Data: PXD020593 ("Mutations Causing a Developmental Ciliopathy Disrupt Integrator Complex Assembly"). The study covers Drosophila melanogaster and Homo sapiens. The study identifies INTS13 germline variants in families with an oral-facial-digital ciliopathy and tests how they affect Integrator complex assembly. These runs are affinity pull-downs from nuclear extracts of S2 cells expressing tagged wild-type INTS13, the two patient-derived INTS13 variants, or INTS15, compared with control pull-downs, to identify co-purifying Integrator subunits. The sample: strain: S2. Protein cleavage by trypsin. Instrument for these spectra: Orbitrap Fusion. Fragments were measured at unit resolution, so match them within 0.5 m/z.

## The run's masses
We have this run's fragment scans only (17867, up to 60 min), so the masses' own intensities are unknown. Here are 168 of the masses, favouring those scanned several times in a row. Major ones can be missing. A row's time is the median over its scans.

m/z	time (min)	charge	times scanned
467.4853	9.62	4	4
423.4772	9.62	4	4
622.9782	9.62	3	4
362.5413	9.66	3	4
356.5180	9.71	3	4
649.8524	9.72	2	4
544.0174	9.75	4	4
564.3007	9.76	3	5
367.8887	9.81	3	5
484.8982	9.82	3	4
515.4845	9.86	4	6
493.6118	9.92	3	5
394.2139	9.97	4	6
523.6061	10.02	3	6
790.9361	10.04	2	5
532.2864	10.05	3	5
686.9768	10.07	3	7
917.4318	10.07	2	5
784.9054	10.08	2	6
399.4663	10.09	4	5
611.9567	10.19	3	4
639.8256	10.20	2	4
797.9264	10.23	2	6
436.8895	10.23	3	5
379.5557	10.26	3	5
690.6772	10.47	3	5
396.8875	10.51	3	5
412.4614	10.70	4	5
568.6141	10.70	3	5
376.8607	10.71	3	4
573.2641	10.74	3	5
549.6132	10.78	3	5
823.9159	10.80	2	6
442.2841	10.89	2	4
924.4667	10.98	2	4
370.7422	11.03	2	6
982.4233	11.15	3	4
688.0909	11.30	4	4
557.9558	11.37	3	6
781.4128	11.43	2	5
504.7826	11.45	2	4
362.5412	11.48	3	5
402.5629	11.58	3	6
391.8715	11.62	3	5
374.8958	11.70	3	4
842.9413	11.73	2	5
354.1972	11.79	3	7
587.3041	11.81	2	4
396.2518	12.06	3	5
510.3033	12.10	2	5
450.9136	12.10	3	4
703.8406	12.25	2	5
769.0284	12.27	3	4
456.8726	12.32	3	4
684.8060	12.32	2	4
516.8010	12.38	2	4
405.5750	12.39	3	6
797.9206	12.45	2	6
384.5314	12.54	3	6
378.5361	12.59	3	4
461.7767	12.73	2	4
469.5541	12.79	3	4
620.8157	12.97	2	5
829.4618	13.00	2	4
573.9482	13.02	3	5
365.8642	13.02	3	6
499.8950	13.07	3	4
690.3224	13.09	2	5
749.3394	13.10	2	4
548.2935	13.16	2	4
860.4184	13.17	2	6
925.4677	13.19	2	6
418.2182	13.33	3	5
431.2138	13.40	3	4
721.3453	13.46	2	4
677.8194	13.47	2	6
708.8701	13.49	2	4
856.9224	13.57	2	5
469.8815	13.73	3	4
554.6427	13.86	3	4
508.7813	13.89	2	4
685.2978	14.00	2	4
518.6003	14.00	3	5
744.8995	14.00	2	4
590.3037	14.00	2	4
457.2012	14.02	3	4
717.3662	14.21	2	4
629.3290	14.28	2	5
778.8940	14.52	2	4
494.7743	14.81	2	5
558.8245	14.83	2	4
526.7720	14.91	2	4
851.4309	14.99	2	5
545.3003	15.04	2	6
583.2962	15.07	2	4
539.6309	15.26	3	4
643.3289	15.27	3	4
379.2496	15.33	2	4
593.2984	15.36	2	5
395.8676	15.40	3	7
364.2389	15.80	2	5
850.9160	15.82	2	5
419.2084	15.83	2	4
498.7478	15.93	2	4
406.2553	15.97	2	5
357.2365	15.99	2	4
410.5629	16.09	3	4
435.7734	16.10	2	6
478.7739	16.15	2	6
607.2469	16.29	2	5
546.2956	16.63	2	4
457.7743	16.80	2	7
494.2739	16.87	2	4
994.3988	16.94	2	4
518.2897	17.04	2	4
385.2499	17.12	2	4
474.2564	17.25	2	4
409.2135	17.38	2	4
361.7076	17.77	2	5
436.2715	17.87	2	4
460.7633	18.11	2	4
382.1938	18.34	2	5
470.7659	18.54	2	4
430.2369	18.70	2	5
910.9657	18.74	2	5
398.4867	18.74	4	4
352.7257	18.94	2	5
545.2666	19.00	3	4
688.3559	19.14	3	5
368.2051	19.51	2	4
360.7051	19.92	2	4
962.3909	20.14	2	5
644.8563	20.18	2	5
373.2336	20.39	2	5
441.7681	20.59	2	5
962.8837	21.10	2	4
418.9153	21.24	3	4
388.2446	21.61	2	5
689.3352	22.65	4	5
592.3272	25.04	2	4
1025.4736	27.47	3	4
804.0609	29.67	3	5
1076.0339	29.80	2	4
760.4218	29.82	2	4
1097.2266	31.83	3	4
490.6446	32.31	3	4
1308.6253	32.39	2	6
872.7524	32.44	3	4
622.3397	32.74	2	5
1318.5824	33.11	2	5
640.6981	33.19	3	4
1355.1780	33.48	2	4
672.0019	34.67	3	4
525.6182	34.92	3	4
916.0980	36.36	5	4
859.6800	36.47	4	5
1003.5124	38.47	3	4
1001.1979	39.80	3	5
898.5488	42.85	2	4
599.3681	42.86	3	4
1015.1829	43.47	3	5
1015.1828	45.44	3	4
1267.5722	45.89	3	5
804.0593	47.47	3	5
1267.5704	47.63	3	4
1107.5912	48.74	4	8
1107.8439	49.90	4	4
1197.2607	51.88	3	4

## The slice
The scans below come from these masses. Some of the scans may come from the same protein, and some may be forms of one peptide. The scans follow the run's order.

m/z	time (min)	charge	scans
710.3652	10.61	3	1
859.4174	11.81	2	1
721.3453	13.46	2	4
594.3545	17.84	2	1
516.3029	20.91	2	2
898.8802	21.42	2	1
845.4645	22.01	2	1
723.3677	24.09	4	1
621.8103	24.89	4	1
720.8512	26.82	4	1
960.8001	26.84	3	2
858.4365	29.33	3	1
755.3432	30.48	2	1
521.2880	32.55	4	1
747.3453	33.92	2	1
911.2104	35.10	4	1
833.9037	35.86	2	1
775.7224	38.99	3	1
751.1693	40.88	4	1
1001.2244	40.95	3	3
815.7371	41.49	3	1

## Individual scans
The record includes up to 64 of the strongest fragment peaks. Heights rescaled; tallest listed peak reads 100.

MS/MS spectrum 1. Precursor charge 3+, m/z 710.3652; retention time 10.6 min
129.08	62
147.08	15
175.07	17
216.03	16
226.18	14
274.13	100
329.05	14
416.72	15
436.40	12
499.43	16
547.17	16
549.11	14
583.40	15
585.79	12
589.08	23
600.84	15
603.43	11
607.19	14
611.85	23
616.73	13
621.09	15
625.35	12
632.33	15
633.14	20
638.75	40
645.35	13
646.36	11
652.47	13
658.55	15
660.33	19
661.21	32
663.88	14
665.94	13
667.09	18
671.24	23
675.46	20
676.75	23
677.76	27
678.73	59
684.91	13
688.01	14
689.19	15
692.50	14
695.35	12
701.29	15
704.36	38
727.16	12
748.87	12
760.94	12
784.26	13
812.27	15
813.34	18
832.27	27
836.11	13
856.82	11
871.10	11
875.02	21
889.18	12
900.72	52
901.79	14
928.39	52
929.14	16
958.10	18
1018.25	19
Annotation: 175.07 is y1, 216.03 is b2, 274.13 is y2, 329.05 is b3, 616.73 is y10++, 621.09 is b11++, 633.14 is y5, 638.75 is y16+++, 684.91 is b12++, 704.36 is parent-H2O+++, 748.87 is b13++, 813.34 is b14++, 832.27 is y14++, 871.10 is b15++, 889.18 is y7, 900.72 is y15++, 928.39 is b16++, 1018.25 is y8
Peptide: SKLHTTTQTLEQKEDDVR
Estimated confidence: 99%
From: GM15303p (Polr1G, Q9V493)

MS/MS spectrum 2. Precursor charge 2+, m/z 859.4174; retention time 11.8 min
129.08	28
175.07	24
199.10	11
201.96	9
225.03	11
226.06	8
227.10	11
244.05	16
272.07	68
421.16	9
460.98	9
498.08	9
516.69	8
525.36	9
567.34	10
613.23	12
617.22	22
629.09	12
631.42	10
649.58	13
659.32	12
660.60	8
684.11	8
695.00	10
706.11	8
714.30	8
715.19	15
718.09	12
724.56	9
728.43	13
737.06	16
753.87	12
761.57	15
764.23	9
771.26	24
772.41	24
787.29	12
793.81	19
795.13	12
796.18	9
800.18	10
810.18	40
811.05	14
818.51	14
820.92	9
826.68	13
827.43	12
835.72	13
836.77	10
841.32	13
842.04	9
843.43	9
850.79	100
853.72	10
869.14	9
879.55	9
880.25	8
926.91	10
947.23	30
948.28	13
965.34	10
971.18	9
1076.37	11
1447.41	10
Annotation: 129.08 is a1, 175.07 is y1, 244.05 is a2, 272.07 is b2, 617.22 is y5, 771.26 is y7, 772.41 is b14++ or y14-H2O++, 800.18 is b7-H2O, 850.79 is parent-H2O++, 947.23 is b8, 948.28 is b8 isotope, 971.18 is y9
Peptide: RDPSYQAEPGNTINR
Estimated confidence: 99%
From: LD20423p (Dmel\CG9641, Q9VQJ6)

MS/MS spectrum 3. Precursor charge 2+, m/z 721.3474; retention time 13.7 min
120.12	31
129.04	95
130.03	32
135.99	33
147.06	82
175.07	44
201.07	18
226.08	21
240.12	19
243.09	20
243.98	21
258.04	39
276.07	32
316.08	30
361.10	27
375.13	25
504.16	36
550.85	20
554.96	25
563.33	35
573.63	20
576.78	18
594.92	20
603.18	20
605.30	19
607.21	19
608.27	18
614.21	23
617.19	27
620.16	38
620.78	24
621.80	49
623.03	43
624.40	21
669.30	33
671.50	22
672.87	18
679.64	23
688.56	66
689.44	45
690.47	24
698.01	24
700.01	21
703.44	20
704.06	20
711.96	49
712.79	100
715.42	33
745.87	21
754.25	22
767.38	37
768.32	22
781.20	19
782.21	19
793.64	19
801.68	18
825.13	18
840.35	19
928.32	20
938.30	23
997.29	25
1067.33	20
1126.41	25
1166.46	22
Annotation: 129.04 is y1-H2O, 147.06 is y1, 175.07 is a2, 258.04 is y2-H2O, 276.07 is y2, 316.08 is b3, 375.13 is y3, 504.16 is y4, 617.19 is y5, 620.16 is y10++, 711.96 is parent-H2O++, 754.25 is y6, 825.13 is b7, 938.30 is b8, 997.29 is y8, 1067.33 is b9, 1126.41 is y9, 1166.46 is b10
Peptide: SDIENEHIEVEK
Estimated confidence: 99%
From: LD24714p (Prp40, Q9VQK5)

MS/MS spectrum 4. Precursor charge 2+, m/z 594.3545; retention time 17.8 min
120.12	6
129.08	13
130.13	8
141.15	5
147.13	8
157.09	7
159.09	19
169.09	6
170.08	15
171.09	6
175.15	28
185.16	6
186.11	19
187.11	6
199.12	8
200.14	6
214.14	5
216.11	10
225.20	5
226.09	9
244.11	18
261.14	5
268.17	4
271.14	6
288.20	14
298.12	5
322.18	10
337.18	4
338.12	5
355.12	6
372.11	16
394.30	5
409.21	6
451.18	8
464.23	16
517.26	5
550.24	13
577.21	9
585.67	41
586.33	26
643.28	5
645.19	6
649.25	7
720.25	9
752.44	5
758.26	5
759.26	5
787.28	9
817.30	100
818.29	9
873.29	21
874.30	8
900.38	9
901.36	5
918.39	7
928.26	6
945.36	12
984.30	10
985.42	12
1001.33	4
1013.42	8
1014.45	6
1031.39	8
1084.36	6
Annotation: 120.12 is Imm-F, 129.08 is a1, 157.09 is y1-H2O, 175.15 is y1, 271.14 is y2-NH3, 288.20 is y2, 322.18 is y6++, 517.26 is a4, 585.67 is parent-H2O++, 586.33 is y5, 643.28 is y6, 787.28 is b7, 900.38 is b8, 918.39 is y8, 1013.42 is b9
Peptide: RLFQGNALLR
Estimated confidence: 99%
From: Small ribosomal subunit protein uS4 (RpS9, P55935)

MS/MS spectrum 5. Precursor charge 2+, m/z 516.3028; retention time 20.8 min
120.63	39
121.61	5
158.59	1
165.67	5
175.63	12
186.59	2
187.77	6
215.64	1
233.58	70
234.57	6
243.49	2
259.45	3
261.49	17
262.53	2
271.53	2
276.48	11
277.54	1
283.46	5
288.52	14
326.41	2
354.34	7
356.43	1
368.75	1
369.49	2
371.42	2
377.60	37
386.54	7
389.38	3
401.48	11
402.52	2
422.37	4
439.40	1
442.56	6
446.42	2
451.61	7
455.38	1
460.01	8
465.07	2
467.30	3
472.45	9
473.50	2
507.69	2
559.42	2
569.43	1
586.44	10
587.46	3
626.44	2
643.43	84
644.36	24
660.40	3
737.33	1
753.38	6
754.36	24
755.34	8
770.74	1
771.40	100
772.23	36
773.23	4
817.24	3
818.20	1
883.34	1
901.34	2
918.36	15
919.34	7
Relative to scan 4, the neutral mass is about 156.10 Da lighter. Shared peaks include scan 4's y2, y5, y6 and y8.
Annotation: 261.49 is b2, 288.52 is y2, 386.54 is y7++, 389.38 is b3, 401.48 is y3, 402.52 is y3 isotope, 460.01 is y8++, 472.45 is y4, 473.50 is y4 isotope, 586.44 is y5, 587.46 is y5 isotope, 626.44 is y6-NH3, 643.43 is y6, 644.36 is y6 isotope, 771.40 is y7, 772.23 is y7 isotope, 918.36 is y8, 919.34 is y8 isotope
Peptide: LFQGNALLR
Estimated confidence: 99%
From: Small ribosomal subunit protein uS4 (RpS9, P55935)

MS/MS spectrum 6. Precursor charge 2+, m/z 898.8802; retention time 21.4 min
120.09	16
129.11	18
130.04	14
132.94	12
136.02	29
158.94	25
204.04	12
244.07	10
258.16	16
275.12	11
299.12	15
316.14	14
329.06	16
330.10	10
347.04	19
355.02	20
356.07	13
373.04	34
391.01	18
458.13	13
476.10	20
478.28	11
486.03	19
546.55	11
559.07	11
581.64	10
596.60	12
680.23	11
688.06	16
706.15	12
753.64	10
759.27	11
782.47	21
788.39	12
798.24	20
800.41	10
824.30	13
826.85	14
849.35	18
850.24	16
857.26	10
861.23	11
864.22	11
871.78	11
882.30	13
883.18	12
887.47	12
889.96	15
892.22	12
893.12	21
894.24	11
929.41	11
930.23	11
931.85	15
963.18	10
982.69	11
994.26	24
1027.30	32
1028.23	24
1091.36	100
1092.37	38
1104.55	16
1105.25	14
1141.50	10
Annotation: 136.02 is Imm-Y, 158.94 is Imm-W, 373.04 is b3-H2O, 391.01 is b3, 559.07 is b4-H2O, 688.06 is b5-H2O, 706.15 is b5, 800.41 is y6, 882.30 is b7-H2O, 889.96 is parent-H2O++, 994.26 is y8, 1091.36 is y9, 1092.37 is y9 isotope
Peptide: ETC(+57.02)WEPPPEYVDM(+15.99)K
Estimated confidence: 90%
From: LD24714p (Prp40, Q9VQK5)

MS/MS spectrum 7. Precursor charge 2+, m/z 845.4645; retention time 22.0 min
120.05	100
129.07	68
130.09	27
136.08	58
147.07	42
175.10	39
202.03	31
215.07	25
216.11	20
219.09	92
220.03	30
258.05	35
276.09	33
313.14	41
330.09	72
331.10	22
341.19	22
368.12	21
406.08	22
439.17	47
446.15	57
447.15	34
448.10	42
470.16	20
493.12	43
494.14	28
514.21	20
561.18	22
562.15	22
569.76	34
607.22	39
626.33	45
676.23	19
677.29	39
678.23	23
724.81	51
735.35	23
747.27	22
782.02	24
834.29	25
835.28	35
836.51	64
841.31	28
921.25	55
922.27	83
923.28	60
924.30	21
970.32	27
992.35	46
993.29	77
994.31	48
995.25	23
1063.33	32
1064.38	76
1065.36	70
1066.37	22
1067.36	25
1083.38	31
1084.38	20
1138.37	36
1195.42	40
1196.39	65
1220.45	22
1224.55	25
Annotation: 120.05 is Imm-F, 129.07 is y1-H2O, 136.08 is Imm-Y, 147.07 is y1, 276.09 is y2, 313.14 is a3, 341.19 is b3, 439.17 is y3, 470.16 is b4, 607.22 is b5, 724.81 is y12++, 836.51 is parent-H2O++, 841.31 is y7, 970.32 is y8, 1067.36 is b9, 1083.38 is y9, 1084.38 is y9 isotope, 1220.45 is y10
Peptide: KLVEHLEAFALYEK
Estimated confidence: 99%
From: LD24714p (Prp40, Q9VQK5)

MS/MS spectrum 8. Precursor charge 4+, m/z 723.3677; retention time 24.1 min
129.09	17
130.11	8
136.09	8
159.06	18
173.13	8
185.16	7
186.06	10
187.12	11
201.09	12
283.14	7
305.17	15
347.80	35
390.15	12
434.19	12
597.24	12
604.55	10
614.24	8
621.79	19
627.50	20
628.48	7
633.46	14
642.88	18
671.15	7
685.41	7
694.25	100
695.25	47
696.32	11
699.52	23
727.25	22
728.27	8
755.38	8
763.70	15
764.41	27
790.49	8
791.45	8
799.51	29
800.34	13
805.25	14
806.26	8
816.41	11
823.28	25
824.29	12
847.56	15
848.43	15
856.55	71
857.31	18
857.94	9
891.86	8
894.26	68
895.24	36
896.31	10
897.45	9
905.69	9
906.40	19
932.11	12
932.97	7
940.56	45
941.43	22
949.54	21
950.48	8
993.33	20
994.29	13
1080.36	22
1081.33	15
Annotation: 136.09 is Imm-Y, 159.06 is Imm-W, 186.06 is b3++, 305.17 is y3, 347.80 is y6++, 434.19 is y4, 597.24 is y5, 614.24 is b5, 642.88 is b10++, 694.25 is y6, 695.25 is y6 isotope, 699.52 is b11++, 727.25 is b6, 728.27 is b6 isotope, 763.70 is b12++, 790.49 is b13-H2O++, 799.51 is b13++, 805.25 is y7-H2O, 823.28 is y7, 824.29 is y7 isotope, 856.55 is b14++, 894.26 is y8, 895.24 is y8 isotope, 905.69 is b15++, 940.56 is b16-H2O++, 949.54 is b16++, 993.33 is y9, 994.29 is y9 isotope, 1080.36 is y10, 1081.33 is y10 isotope
Peptide: KLENEIKNEWLEANVSVAEPYESAK
Estimated confidence: 99%
From: LD24714p (Prp40, Q9VQK5)

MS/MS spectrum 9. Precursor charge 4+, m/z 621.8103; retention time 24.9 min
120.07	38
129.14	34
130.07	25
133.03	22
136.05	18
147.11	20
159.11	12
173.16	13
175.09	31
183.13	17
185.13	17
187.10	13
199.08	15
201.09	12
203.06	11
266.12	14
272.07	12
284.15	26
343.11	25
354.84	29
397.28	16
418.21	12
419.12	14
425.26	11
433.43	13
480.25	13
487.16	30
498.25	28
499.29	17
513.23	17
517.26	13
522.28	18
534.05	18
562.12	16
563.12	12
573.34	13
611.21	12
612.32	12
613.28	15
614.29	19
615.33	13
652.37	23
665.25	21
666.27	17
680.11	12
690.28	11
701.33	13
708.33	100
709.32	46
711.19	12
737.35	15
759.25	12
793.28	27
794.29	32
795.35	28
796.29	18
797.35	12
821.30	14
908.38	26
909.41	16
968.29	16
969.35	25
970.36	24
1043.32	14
Annotation: 120.07 is Imm-F, 129.14 is y1-H2O, 147.11 is y1, 175.09 is a2, 199.08 is y3++, 203.06 is b2, 266.12 is y2-H2O, 284.15 is y2, 354.84 is y6++, 397.28 is y3, 480.25 is y4-H2O, 487.16 is b9++, 498.25 is y4, 522.28 is b10++, 611.21 is y5, 652.37 is b12++, 708.33 is y6, 709.32 is y6 isotope, 908.38 is y8, 909.41 is y8 isotope, 1043.32 is b10
Peptide: MAFQHQAGTAMEC(+57.02)LSIPITLHK
Estimated confidence: 99%
From: GEO05053p1 (BcDNA:LD06317, Q9W0P4)

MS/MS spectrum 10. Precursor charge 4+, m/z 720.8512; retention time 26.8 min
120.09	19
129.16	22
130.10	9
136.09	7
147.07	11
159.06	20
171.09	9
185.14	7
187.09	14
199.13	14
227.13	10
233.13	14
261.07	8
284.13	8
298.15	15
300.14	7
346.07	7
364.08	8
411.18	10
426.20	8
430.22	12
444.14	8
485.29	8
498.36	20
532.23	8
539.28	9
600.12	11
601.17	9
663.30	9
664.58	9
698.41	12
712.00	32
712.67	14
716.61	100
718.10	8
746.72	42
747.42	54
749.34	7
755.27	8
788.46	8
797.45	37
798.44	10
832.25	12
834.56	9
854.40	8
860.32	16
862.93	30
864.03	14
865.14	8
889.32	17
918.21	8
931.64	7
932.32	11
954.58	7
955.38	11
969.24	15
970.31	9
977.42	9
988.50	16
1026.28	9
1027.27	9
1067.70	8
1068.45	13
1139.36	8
Annotation: 147.07 is y1, 159.06 is Imm-W, 430.22 is y3, 485.29 is y7++, 498.36 is y12+++, 600.12 is b5-H2O, 698.41 is y11++, 712.67 is y18+++, 716.61 is parent-H2O++++, 746.72 is y12++, 755.27 is y19+++, 788.46 is y13-H2O++, 797.45 is y13++, 832.25 is y6, 834.56 is b15-H2O++, 860.32 is y21+++, 862.93 is y14++, 889.32 is y22+++, 918.21 is y23+++, 955.38 is b8-NH3 or y16++, 969.24 is y7, 970.31 is y7 isotope, 1068.45 is y18++, 1139.36 is b10-NH3
Peptide: QSSWEKPEALMTPAELLHNQC(+57.02)PWK
Estimated confidence: 99%
From: LD24714p (Prp40, Q9VQK5)

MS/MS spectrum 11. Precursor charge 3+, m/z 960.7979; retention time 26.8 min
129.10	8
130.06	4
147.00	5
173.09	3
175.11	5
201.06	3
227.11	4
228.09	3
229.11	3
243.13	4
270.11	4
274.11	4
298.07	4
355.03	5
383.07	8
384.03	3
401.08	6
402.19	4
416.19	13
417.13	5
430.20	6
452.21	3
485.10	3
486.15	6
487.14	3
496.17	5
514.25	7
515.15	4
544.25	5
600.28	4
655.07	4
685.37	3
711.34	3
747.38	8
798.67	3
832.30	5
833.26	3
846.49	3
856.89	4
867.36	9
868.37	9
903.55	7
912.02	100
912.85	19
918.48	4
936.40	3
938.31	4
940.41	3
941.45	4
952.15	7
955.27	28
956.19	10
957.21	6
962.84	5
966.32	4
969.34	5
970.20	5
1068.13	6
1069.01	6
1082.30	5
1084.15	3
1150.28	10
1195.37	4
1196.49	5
Same neutral mass as scan 10, in a different charge state and at about the same time. Shared peaks include scan 10's y1, y3, y6, y7 and y18++.
Annotation: 147.00 is y1, 430.20 is y3, 600.28 is b5-H2O, 832.30 is y6, 833.26 is y6 isotope, 912.02 is b23+++, 955.27 is y16++ or b8-NH3, 969.34 is y7, 1068.13 is y18++, 1196.49 is y20++
Peptide: QSSWEKPEALMTPAELLHNQC(+57.02)PWK
Estimated confidence: 90%
From: LD24714p (Prp40, Q9VQK5)

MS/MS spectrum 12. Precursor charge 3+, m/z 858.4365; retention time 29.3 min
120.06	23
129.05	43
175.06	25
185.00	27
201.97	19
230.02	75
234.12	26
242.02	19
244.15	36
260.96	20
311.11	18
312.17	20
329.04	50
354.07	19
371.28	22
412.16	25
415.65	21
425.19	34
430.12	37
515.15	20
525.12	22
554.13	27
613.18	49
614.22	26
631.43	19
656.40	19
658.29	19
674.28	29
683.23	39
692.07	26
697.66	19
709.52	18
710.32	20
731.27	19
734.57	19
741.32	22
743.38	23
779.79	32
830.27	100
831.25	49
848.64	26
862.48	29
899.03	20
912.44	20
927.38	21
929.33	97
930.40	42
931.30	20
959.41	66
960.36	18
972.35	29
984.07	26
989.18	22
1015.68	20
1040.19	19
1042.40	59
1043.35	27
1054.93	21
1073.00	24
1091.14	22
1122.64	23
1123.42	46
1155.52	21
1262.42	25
Annotation: 120.06 is Imm-F, 175.06 is y1, 201.97 is a2, 230.02 is b2, 311.11 is b3-H2O, 329.04 is b3, 412.16 is b4-H2O, 415.65 is y6++, 425.19 is y3, 430.12 is b4, 515.15 is a5, 525.12 is b5-H2O, 554.13 is y4, 656.40 is b6, 674.28 is b12++, 683.23 is y5, 710.32 is b13++, 830.27 is y6, 831.25 is y6 isotope, 929.33 is y7, 930.40 is y7 isotope, 959.41 is y16++, 1042.40 is y8, 1043.35 is y8 isotope, 1073.00 is y18++, 1123.42 is y19++, 1155.52 is y9
Peptide: NDVTLLGM(+15.99)DKEDALIVFEEHIR
Estimated confidence: 99%
From: LD24714p (Prp40, Q9VQK5)

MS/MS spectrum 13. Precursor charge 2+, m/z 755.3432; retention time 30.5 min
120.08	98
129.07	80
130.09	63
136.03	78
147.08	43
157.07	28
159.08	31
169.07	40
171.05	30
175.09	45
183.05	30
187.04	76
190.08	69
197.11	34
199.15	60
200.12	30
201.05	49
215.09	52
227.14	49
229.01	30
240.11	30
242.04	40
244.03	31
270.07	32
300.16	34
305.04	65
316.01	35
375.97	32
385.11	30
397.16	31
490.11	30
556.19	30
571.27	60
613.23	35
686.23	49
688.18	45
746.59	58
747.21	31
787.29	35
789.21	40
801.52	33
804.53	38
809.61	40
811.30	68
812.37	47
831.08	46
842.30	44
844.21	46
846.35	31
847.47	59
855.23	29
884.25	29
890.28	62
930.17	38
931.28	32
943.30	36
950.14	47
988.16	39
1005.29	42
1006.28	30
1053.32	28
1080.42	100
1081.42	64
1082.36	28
Annotation: 120.08 is Imm-F, 147.08 is y1, 190.08 is b1, 242.04 is y2-H2O, 305.04 is b2, 375.97 is b3, 571.27 is y5, 686.23 is y6, 746.59 is parent-H2O++, 890.28 is y8, 1005.29 is y9, 1006.28 is y9 isotope
Peptide: (+42.01)-M(+15.99)DAEDGFDPTLLK
Estimated confidence: 99%
From: Eukaryotic translation initiation factor 2 subunit 2 (eIF2beta, P41375)

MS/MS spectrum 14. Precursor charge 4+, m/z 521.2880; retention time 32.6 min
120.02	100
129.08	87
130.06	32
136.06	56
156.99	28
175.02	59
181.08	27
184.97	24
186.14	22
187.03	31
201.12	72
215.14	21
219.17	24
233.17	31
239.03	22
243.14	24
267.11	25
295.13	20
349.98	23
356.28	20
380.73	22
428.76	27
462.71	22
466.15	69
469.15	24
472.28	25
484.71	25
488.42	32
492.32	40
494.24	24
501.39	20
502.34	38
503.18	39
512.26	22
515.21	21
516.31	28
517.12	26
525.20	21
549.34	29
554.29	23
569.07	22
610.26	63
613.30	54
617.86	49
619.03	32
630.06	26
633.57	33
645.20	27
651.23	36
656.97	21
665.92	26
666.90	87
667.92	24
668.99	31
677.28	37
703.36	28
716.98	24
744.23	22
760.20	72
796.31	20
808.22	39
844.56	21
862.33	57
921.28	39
Annotation: 120.02 is Imm-F, 136.06 is Imm-Y, 156.99 is y1-H2O, 175.02 is y1, 187.03 is b3++, 243.14 is b2-NH3, 525.20 is y8++, 610.26 is y10++, 651.23 is b5, 666.90 is y11++, 760.20 is b13++, 808.22 is y6, 921.28 is y7
Peptide: MKLDYVLGLKIEDFLER
Estimated confidence: 99%
From: Small ribosomal subunit protein uS4 (RpS9, P55935)

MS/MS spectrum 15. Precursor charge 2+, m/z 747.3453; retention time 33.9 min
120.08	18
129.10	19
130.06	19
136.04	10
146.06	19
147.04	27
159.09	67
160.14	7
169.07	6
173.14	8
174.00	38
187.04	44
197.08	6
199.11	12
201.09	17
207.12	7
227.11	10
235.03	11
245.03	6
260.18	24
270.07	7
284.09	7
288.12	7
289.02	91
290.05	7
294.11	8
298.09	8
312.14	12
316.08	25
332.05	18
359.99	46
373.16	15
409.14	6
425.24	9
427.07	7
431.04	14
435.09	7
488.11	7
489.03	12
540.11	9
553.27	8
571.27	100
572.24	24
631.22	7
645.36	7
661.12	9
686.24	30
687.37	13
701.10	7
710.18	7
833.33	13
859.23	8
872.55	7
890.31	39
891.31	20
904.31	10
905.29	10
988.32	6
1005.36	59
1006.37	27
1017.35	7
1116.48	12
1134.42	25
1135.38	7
Against scan 13, the neutral mass is about 16.00 Da lighter. Recurring here: scan 13's y1, y5, y6, y8 and y9. Moved by the same mass: that scan's b1 to 174.00, b2 to 289.02, b3 to 359.99.
Annotation: 120.08 is Imm-F, 146.06 is a1, 147.04 is y1, 174.00 is b1, 260.18 is y2, 289.02 is b2, 332.05 is a3, 359.99 is b3, 373.16 is y3, 489.03 is b4, 553.27 is y5-H2O, 571.27 is y5, 572.24 is y5 isotope, 661.12 is b6, 686.24 is y6, 687.37 is y6 isotope, 833.33 is y7, 890.31 is y8, 891.31 is y8 isotope, 988.32 is y9-NH3, 1005.36 is y9, 1006.37 is y9 isotope, 1116.48 is y10-H2O, 1134.42 is y10, 1135.38 is y10 isotope
Peptide: (+42.01)-MDAEDGFDPTLLK
Estimated confidence: 99%
From: Eukaryotic translation initiation factor 2 subunit 2 (eIF2beta, P41375)

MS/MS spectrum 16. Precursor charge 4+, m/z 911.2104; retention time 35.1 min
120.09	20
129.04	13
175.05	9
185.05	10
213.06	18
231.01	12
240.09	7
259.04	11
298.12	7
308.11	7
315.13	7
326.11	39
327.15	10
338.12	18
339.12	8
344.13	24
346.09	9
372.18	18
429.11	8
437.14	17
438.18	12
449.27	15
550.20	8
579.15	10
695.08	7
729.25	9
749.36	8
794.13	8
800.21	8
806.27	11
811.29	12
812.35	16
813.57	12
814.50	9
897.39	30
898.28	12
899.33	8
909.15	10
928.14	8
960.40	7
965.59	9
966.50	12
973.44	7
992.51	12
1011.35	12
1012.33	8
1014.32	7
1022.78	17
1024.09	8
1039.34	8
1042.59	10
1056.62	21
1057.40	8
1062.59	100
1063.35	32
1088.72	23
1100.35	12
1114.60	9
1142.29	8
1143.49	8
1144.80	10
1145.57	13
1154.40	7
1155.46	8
Annotation: 129.04 is y1-H2O, 213.06 is b2-H2O, 231.01 is b2, 298.12 is y3-NH3, 315.13 is y3, 326.11 is b3-H2O, 344.13 is b3, 372.18 is y4, 429.11 is a4, 449.27 is y9++, 729.25 is y7, 749.36 is y14++, 800.21 is y8, 897.39 is y9, 898.28 is y9 isotope, 928.14 is y17++, 992.51 is y18++, 1011.35 is y10, 1012.33 is y10 isotope, 1062.59 is y28+++, 1100.35 is y29+++, 1114.60 is y20++
Peptide: ETIIPDLYKDLLDEEDIEKNIMNPAEEVGPAK
Estimated confidence: 99%
From: GM15303p (Polr1G, Q9V493)

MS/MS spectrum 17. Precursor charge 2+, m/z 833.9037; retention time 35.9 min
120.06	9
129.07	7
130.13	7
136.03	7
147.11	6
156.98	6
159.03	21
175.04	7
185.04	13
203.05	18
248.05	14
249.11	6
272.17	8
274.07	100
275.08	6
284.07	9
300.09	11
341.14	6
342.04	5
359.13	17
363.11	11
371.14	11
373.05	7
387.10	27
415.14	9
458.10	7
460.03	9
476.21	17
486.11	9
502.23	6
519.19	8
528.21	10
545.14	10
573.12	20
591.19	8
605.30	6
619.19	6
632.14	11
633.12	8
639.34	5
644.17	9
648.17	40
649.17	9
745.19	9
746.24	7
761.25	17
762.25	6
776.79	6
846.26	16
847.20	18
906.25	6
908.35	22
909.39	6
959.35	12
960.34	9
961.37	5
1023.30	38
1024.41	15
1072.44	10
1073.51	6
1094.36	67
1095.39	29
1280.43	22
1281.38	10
Annotation: 120.06 is Imm-F, 129.07 is y1-H2O, 147.11 is y1, 159.03 is Imm-W, 175.04 is a2, 185.04 is b2-H2O, 203.05 is b2, 248.05 is y2, 274.07 is b3, 359.13 is a4, 363.11 is y3, 387.10 is b4, 458.10 is y4-H2O, 476.21 is y4, 545.14 is a5, 573.12 is b5, 591.19 is y5, 644.17 is b6, 648.17 is y6, 649.17 is y6 isotope, 761.25 is y7, 762.25 is y7 isotope, 906.25 is b8, 908.35 is y8, 909.39 is y8 isotope, 1023.30 is y9, 1024.41 is y9 isotope, 1094.36 is y10, 1095.39 is y10 isotope, 1280.43 is y11, 1281.38 is y11 isotope
Peptide: SDALWADFLGDIDTK
Estimated confidence: 99%
From: Craniofacial development protein 1 (Yeti, Q8SXI2)

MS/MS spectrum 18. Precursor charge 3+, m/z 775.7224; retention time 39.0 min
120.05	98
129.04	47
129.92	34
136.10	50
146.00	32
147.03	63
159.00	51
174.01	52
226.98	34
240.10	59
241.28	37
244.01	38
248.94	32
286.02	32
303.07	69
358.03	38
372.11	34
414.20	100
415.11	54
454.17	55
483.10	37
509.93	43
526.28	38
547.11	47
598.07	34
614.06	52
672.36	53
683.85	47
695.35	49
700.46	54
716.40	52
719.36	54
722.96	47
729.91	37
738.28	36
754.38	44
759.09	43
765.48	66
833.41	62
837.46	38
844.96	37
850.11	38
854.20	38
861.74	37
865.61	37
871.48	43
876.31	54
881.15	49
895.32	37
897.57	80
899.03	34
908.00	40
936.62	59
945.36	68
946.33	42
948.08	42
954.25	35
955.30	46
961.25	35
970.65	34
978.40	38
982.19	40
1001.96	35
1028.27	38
Annotation: 129.04 is y1-H2O, 136.10 is Imm-Y, 146.00 is a1, 147.03 is y1, 174.01 is b1, 303.07 is b2, 414.20 is y4, 672.36 is b10++, 695.35 is y12++, 833.41 is y14++
Peptide: (+42.01)-MEDIEYLDEYKDLVLPGIK
Estimated confidence: 99%
From: Su(Var)2-HP2, isoform A (Su(var)2-HP2, A1Z9S6)

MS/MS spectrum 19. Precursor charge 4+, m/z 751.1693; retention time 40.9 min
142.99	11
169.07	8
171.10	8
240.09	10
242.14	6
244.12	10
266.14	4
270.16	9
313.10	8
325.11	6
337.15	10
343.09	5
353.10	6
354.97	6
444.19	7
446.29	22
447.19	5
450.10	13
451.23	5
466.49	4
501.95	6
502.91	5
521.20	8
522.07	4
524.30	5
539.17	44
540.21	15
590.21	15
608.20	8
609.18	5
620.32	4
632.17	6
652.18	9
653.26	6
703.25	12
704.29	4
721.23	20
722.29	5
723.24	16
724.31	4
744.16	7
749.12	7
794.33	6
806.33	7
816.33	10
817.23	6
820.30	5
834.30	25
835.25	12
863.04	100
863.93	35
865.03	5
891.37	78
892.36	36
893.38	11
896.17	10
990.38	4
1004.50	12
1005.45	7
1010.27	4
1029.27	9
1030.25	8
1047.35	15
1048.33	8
Annotation: 142.99 is a2, 171.10 is b2, 242.14 is b3, 270.16 is y5++, 313.10 is b4, 325.11 is y3-H2O, 343.09 is y3, 444.19 is b5, 446.29 is y9++, 521.20 is y5-H2O, 539.17 is y5, 540.21 is y5 isotope, 632.17 is b7, 652.18 is y6, 723.24 is y7, 724.31 is y7 isotope, 794.33 is y8, 806.33 is b9, 863.04 is y18++, 891.37 is y9, 892.36 is y9 isotope, 990.38 is b11, 1004.50 is y10, 1005.45 is y10 isotope, 1029.27 is b12-H2O, 1047.35 is b12, 1048.33 is b12 isotope
Peptide: AVAAMTSSSLAGMVPPAALASILPAALPVAPR
Estimated confidence: 99%
From: LD24714p (Prp40, Q9VQK5)

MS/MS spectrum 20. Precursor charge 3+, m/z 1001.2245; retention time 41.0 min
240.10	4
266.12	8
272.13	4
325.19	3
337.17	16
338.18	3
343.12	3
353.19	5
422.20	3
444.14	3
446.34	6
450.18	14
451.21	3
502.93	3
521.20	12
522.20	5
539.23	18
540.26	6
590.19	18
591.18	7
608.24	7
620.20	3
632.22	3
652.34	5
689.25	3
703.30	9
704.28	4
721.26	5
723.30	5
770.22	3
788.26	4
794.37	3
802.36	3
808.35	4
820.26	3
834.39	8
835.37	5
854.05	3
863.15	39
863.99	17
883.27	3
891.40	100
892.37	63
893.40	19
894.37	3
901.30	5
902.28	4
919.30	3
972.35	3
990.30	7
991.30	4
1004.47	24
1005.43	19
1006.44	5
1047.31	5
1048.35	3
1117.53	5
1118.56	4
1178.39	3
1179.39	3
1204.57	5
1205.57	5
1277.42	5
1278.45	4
The same neutral mass as scan 19, at another charge and at about the same time. Recurring here: that scan's y3, y5, y6, y7, y8, y9, y10 and y18++.
Annotation: 272.13 is y2, 343.12 is y3, 444.14 is b5, 521.20 is y5-H2O, 539.23 is y5, 540.26 is y5 isotope, 632.22 is b7, 652.34 is y6, 723.30 is y7, 788.26 is b9-H2O, 794.37 is y8, 863.15 is y18++, 891.40 is y9, 892.37 is y9 isotope, 901.30 is b10-H2O, 919.30 is b10, 972.35 is b11-H2O, 990.30 is b11, 991.30 is b11 isotope, 1004.47 is y10, 1005.43 is y10 isotope, 1047.31 is b12, 1048.35 is b12 isotope, 1117.53 is y11, 1118.56 is y11 isotope, 1178.39 is b13, 1179.39 is b13 isotope, 1204.57 is y12, 1205.57 is y12 isotope, 1277.42 is b14, 1278.45 is b14 isotope
Peptide: AVAAMTSSSLAGMVPPAALASILPAALPVAPR
Estimated confidence: 99%
From: LD24714p (Prp40, Q9VQK5)

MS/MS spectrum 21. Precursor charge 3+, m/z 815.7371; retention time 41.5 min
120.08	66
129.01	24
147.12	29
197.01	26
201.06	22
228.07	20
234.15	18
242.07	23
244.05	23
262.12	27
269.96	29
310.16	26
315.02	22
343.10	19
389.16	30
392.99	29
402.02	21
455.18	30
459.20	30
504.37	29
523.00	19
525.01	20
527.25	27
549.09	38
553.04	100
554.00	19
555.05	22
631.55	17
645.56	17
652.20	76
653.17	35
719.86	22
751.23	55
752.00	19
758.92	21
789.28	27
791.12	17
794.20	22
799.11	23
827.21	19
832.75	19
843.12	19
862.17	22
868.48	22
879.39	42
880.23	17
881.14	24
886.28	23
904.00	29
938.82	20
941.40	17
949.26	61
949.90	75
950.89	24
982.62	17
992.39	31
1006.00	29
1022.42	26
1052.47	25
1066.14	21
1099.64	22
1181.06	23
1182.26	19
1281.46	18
Annotation: 120.08 is Imm-F, 129.01 is y1-H2O, 147.12 is y1 or a2, 197.01 is y3++, 244.05 is y2-H2O, 262.12 is y2, 269.96 is b3-H2O, 392.99 is y3, 402.02 is b4, 549.09 is b5, 553.04 is y4, 554.00 is y4 isotope, 652.20 is y5, 653.17 is y5 isotope, 751.23 is y6, 879.39 is y7, 880.23 is y7 isotope, 886.28 is b9-H2O, 949.26 is y17++, 992.39 is y8, 1022.42 is y18++, 1281.46 is y11
Peptide: SSINFGGIQFLTGMIQVVC(+57.02)MDK
Estimated confidence: 99%
From: LD20423p (Dmel\CG9641, Q9VQJ6)

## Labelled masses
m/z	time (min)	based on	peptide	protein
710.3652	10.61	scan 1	SKLHTTTQTLEQKEDDVR	Polr1G
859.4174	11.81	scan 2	RDPSYQAEPGNTINR	LD20423p (Q9VQJ6)
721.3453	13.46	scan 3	SDIENEHIEVEK	Prp40
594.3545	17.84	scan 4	RLFQGNALLR	RpS9
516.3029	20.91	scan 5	LFQGNALLR	RpS9
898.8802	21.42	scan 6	ETC(+57.02)WEPPPEYVDM(+15.99)K	Prp40
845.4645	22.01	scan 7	KLVEHLEAFALYEK	Prp40
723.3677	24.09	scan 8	KLENEIKNEWLEANVSVAEPYESAK	Prp40
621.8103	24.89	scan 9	MAFQHQAGTAMEC(+57.02)LSIPITLHK	GEO05053p1 (Q9W0P4)
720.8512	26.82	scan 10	QSSWEKPEALMTPAELLHNQC(+57.02)PWK	Prp40
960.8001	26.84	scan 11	QSSWEKPEALMTPAELLHNQC(+57.02)PWK	Prp40
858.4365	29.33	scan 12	NDVTLLGM(+15.99)DKEDALIVFEEHIR	Prp40
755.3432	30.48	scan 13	(+42.01)-M(+15.99)DAEDGFDPTLLK	eIF2beta
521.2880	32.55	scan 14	MKLDYVLGLKIEDFLER	RpS9
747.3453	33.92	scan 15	(+42.01)-MDAEDGFDPTLLK	eIF2beta
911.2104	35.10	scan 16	ETIIPDLYKDLLDEEDIEKNIMNPAEEVGPAK	Polr1G
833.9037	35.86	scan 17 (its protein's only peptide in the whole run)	SDALWADFLGDIDTK	Yeti (rests on one peptide)
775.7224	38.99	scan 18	(+42.01)-MEDIEYLDEYKDLVLPGIK	Su(var)2-HP2
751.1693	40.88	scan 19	AVAAMTSSSLAGMVPPAALASILPAALPVAPR	Prp40
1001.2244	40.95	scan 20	AVAAMTSSSLAGMVPPAALASILPAALPVAPR	Prp40
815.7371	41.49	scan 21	SSINFGGIQFLTGMIQVVC(+57.02)MDK	LD20423p (Q9VQJ6)

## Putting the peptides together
- Scans 1 and 16: 2 peptides of GM15303p (Polr1G, Q9V493). These scans cover residues 198-215 and 229-260 of its 279 residues.
- Scans 2 and 21: 2 peptides of LD20423p (Dmel\CG9641, Q9VQJ6). These scans cover residues 95-109 and 281-302 of its 535 residues.
- Scans 3, 6, 7, 8, 10, 11, 12, 19 and 20: 7 peptides of LD24714p (Prp40, Q9VQK5). These scans cover residues 75-98, 116-129, 143-174, 401-422, 581-619 and 664-675 of its 806 residues.
- Scans 4, 5 and 14: 3 peptides of Small ribosomal subunit protein uS4 (RpS9, P55935). These scans cover residues 71-80 and 93-109 of its 195 residues.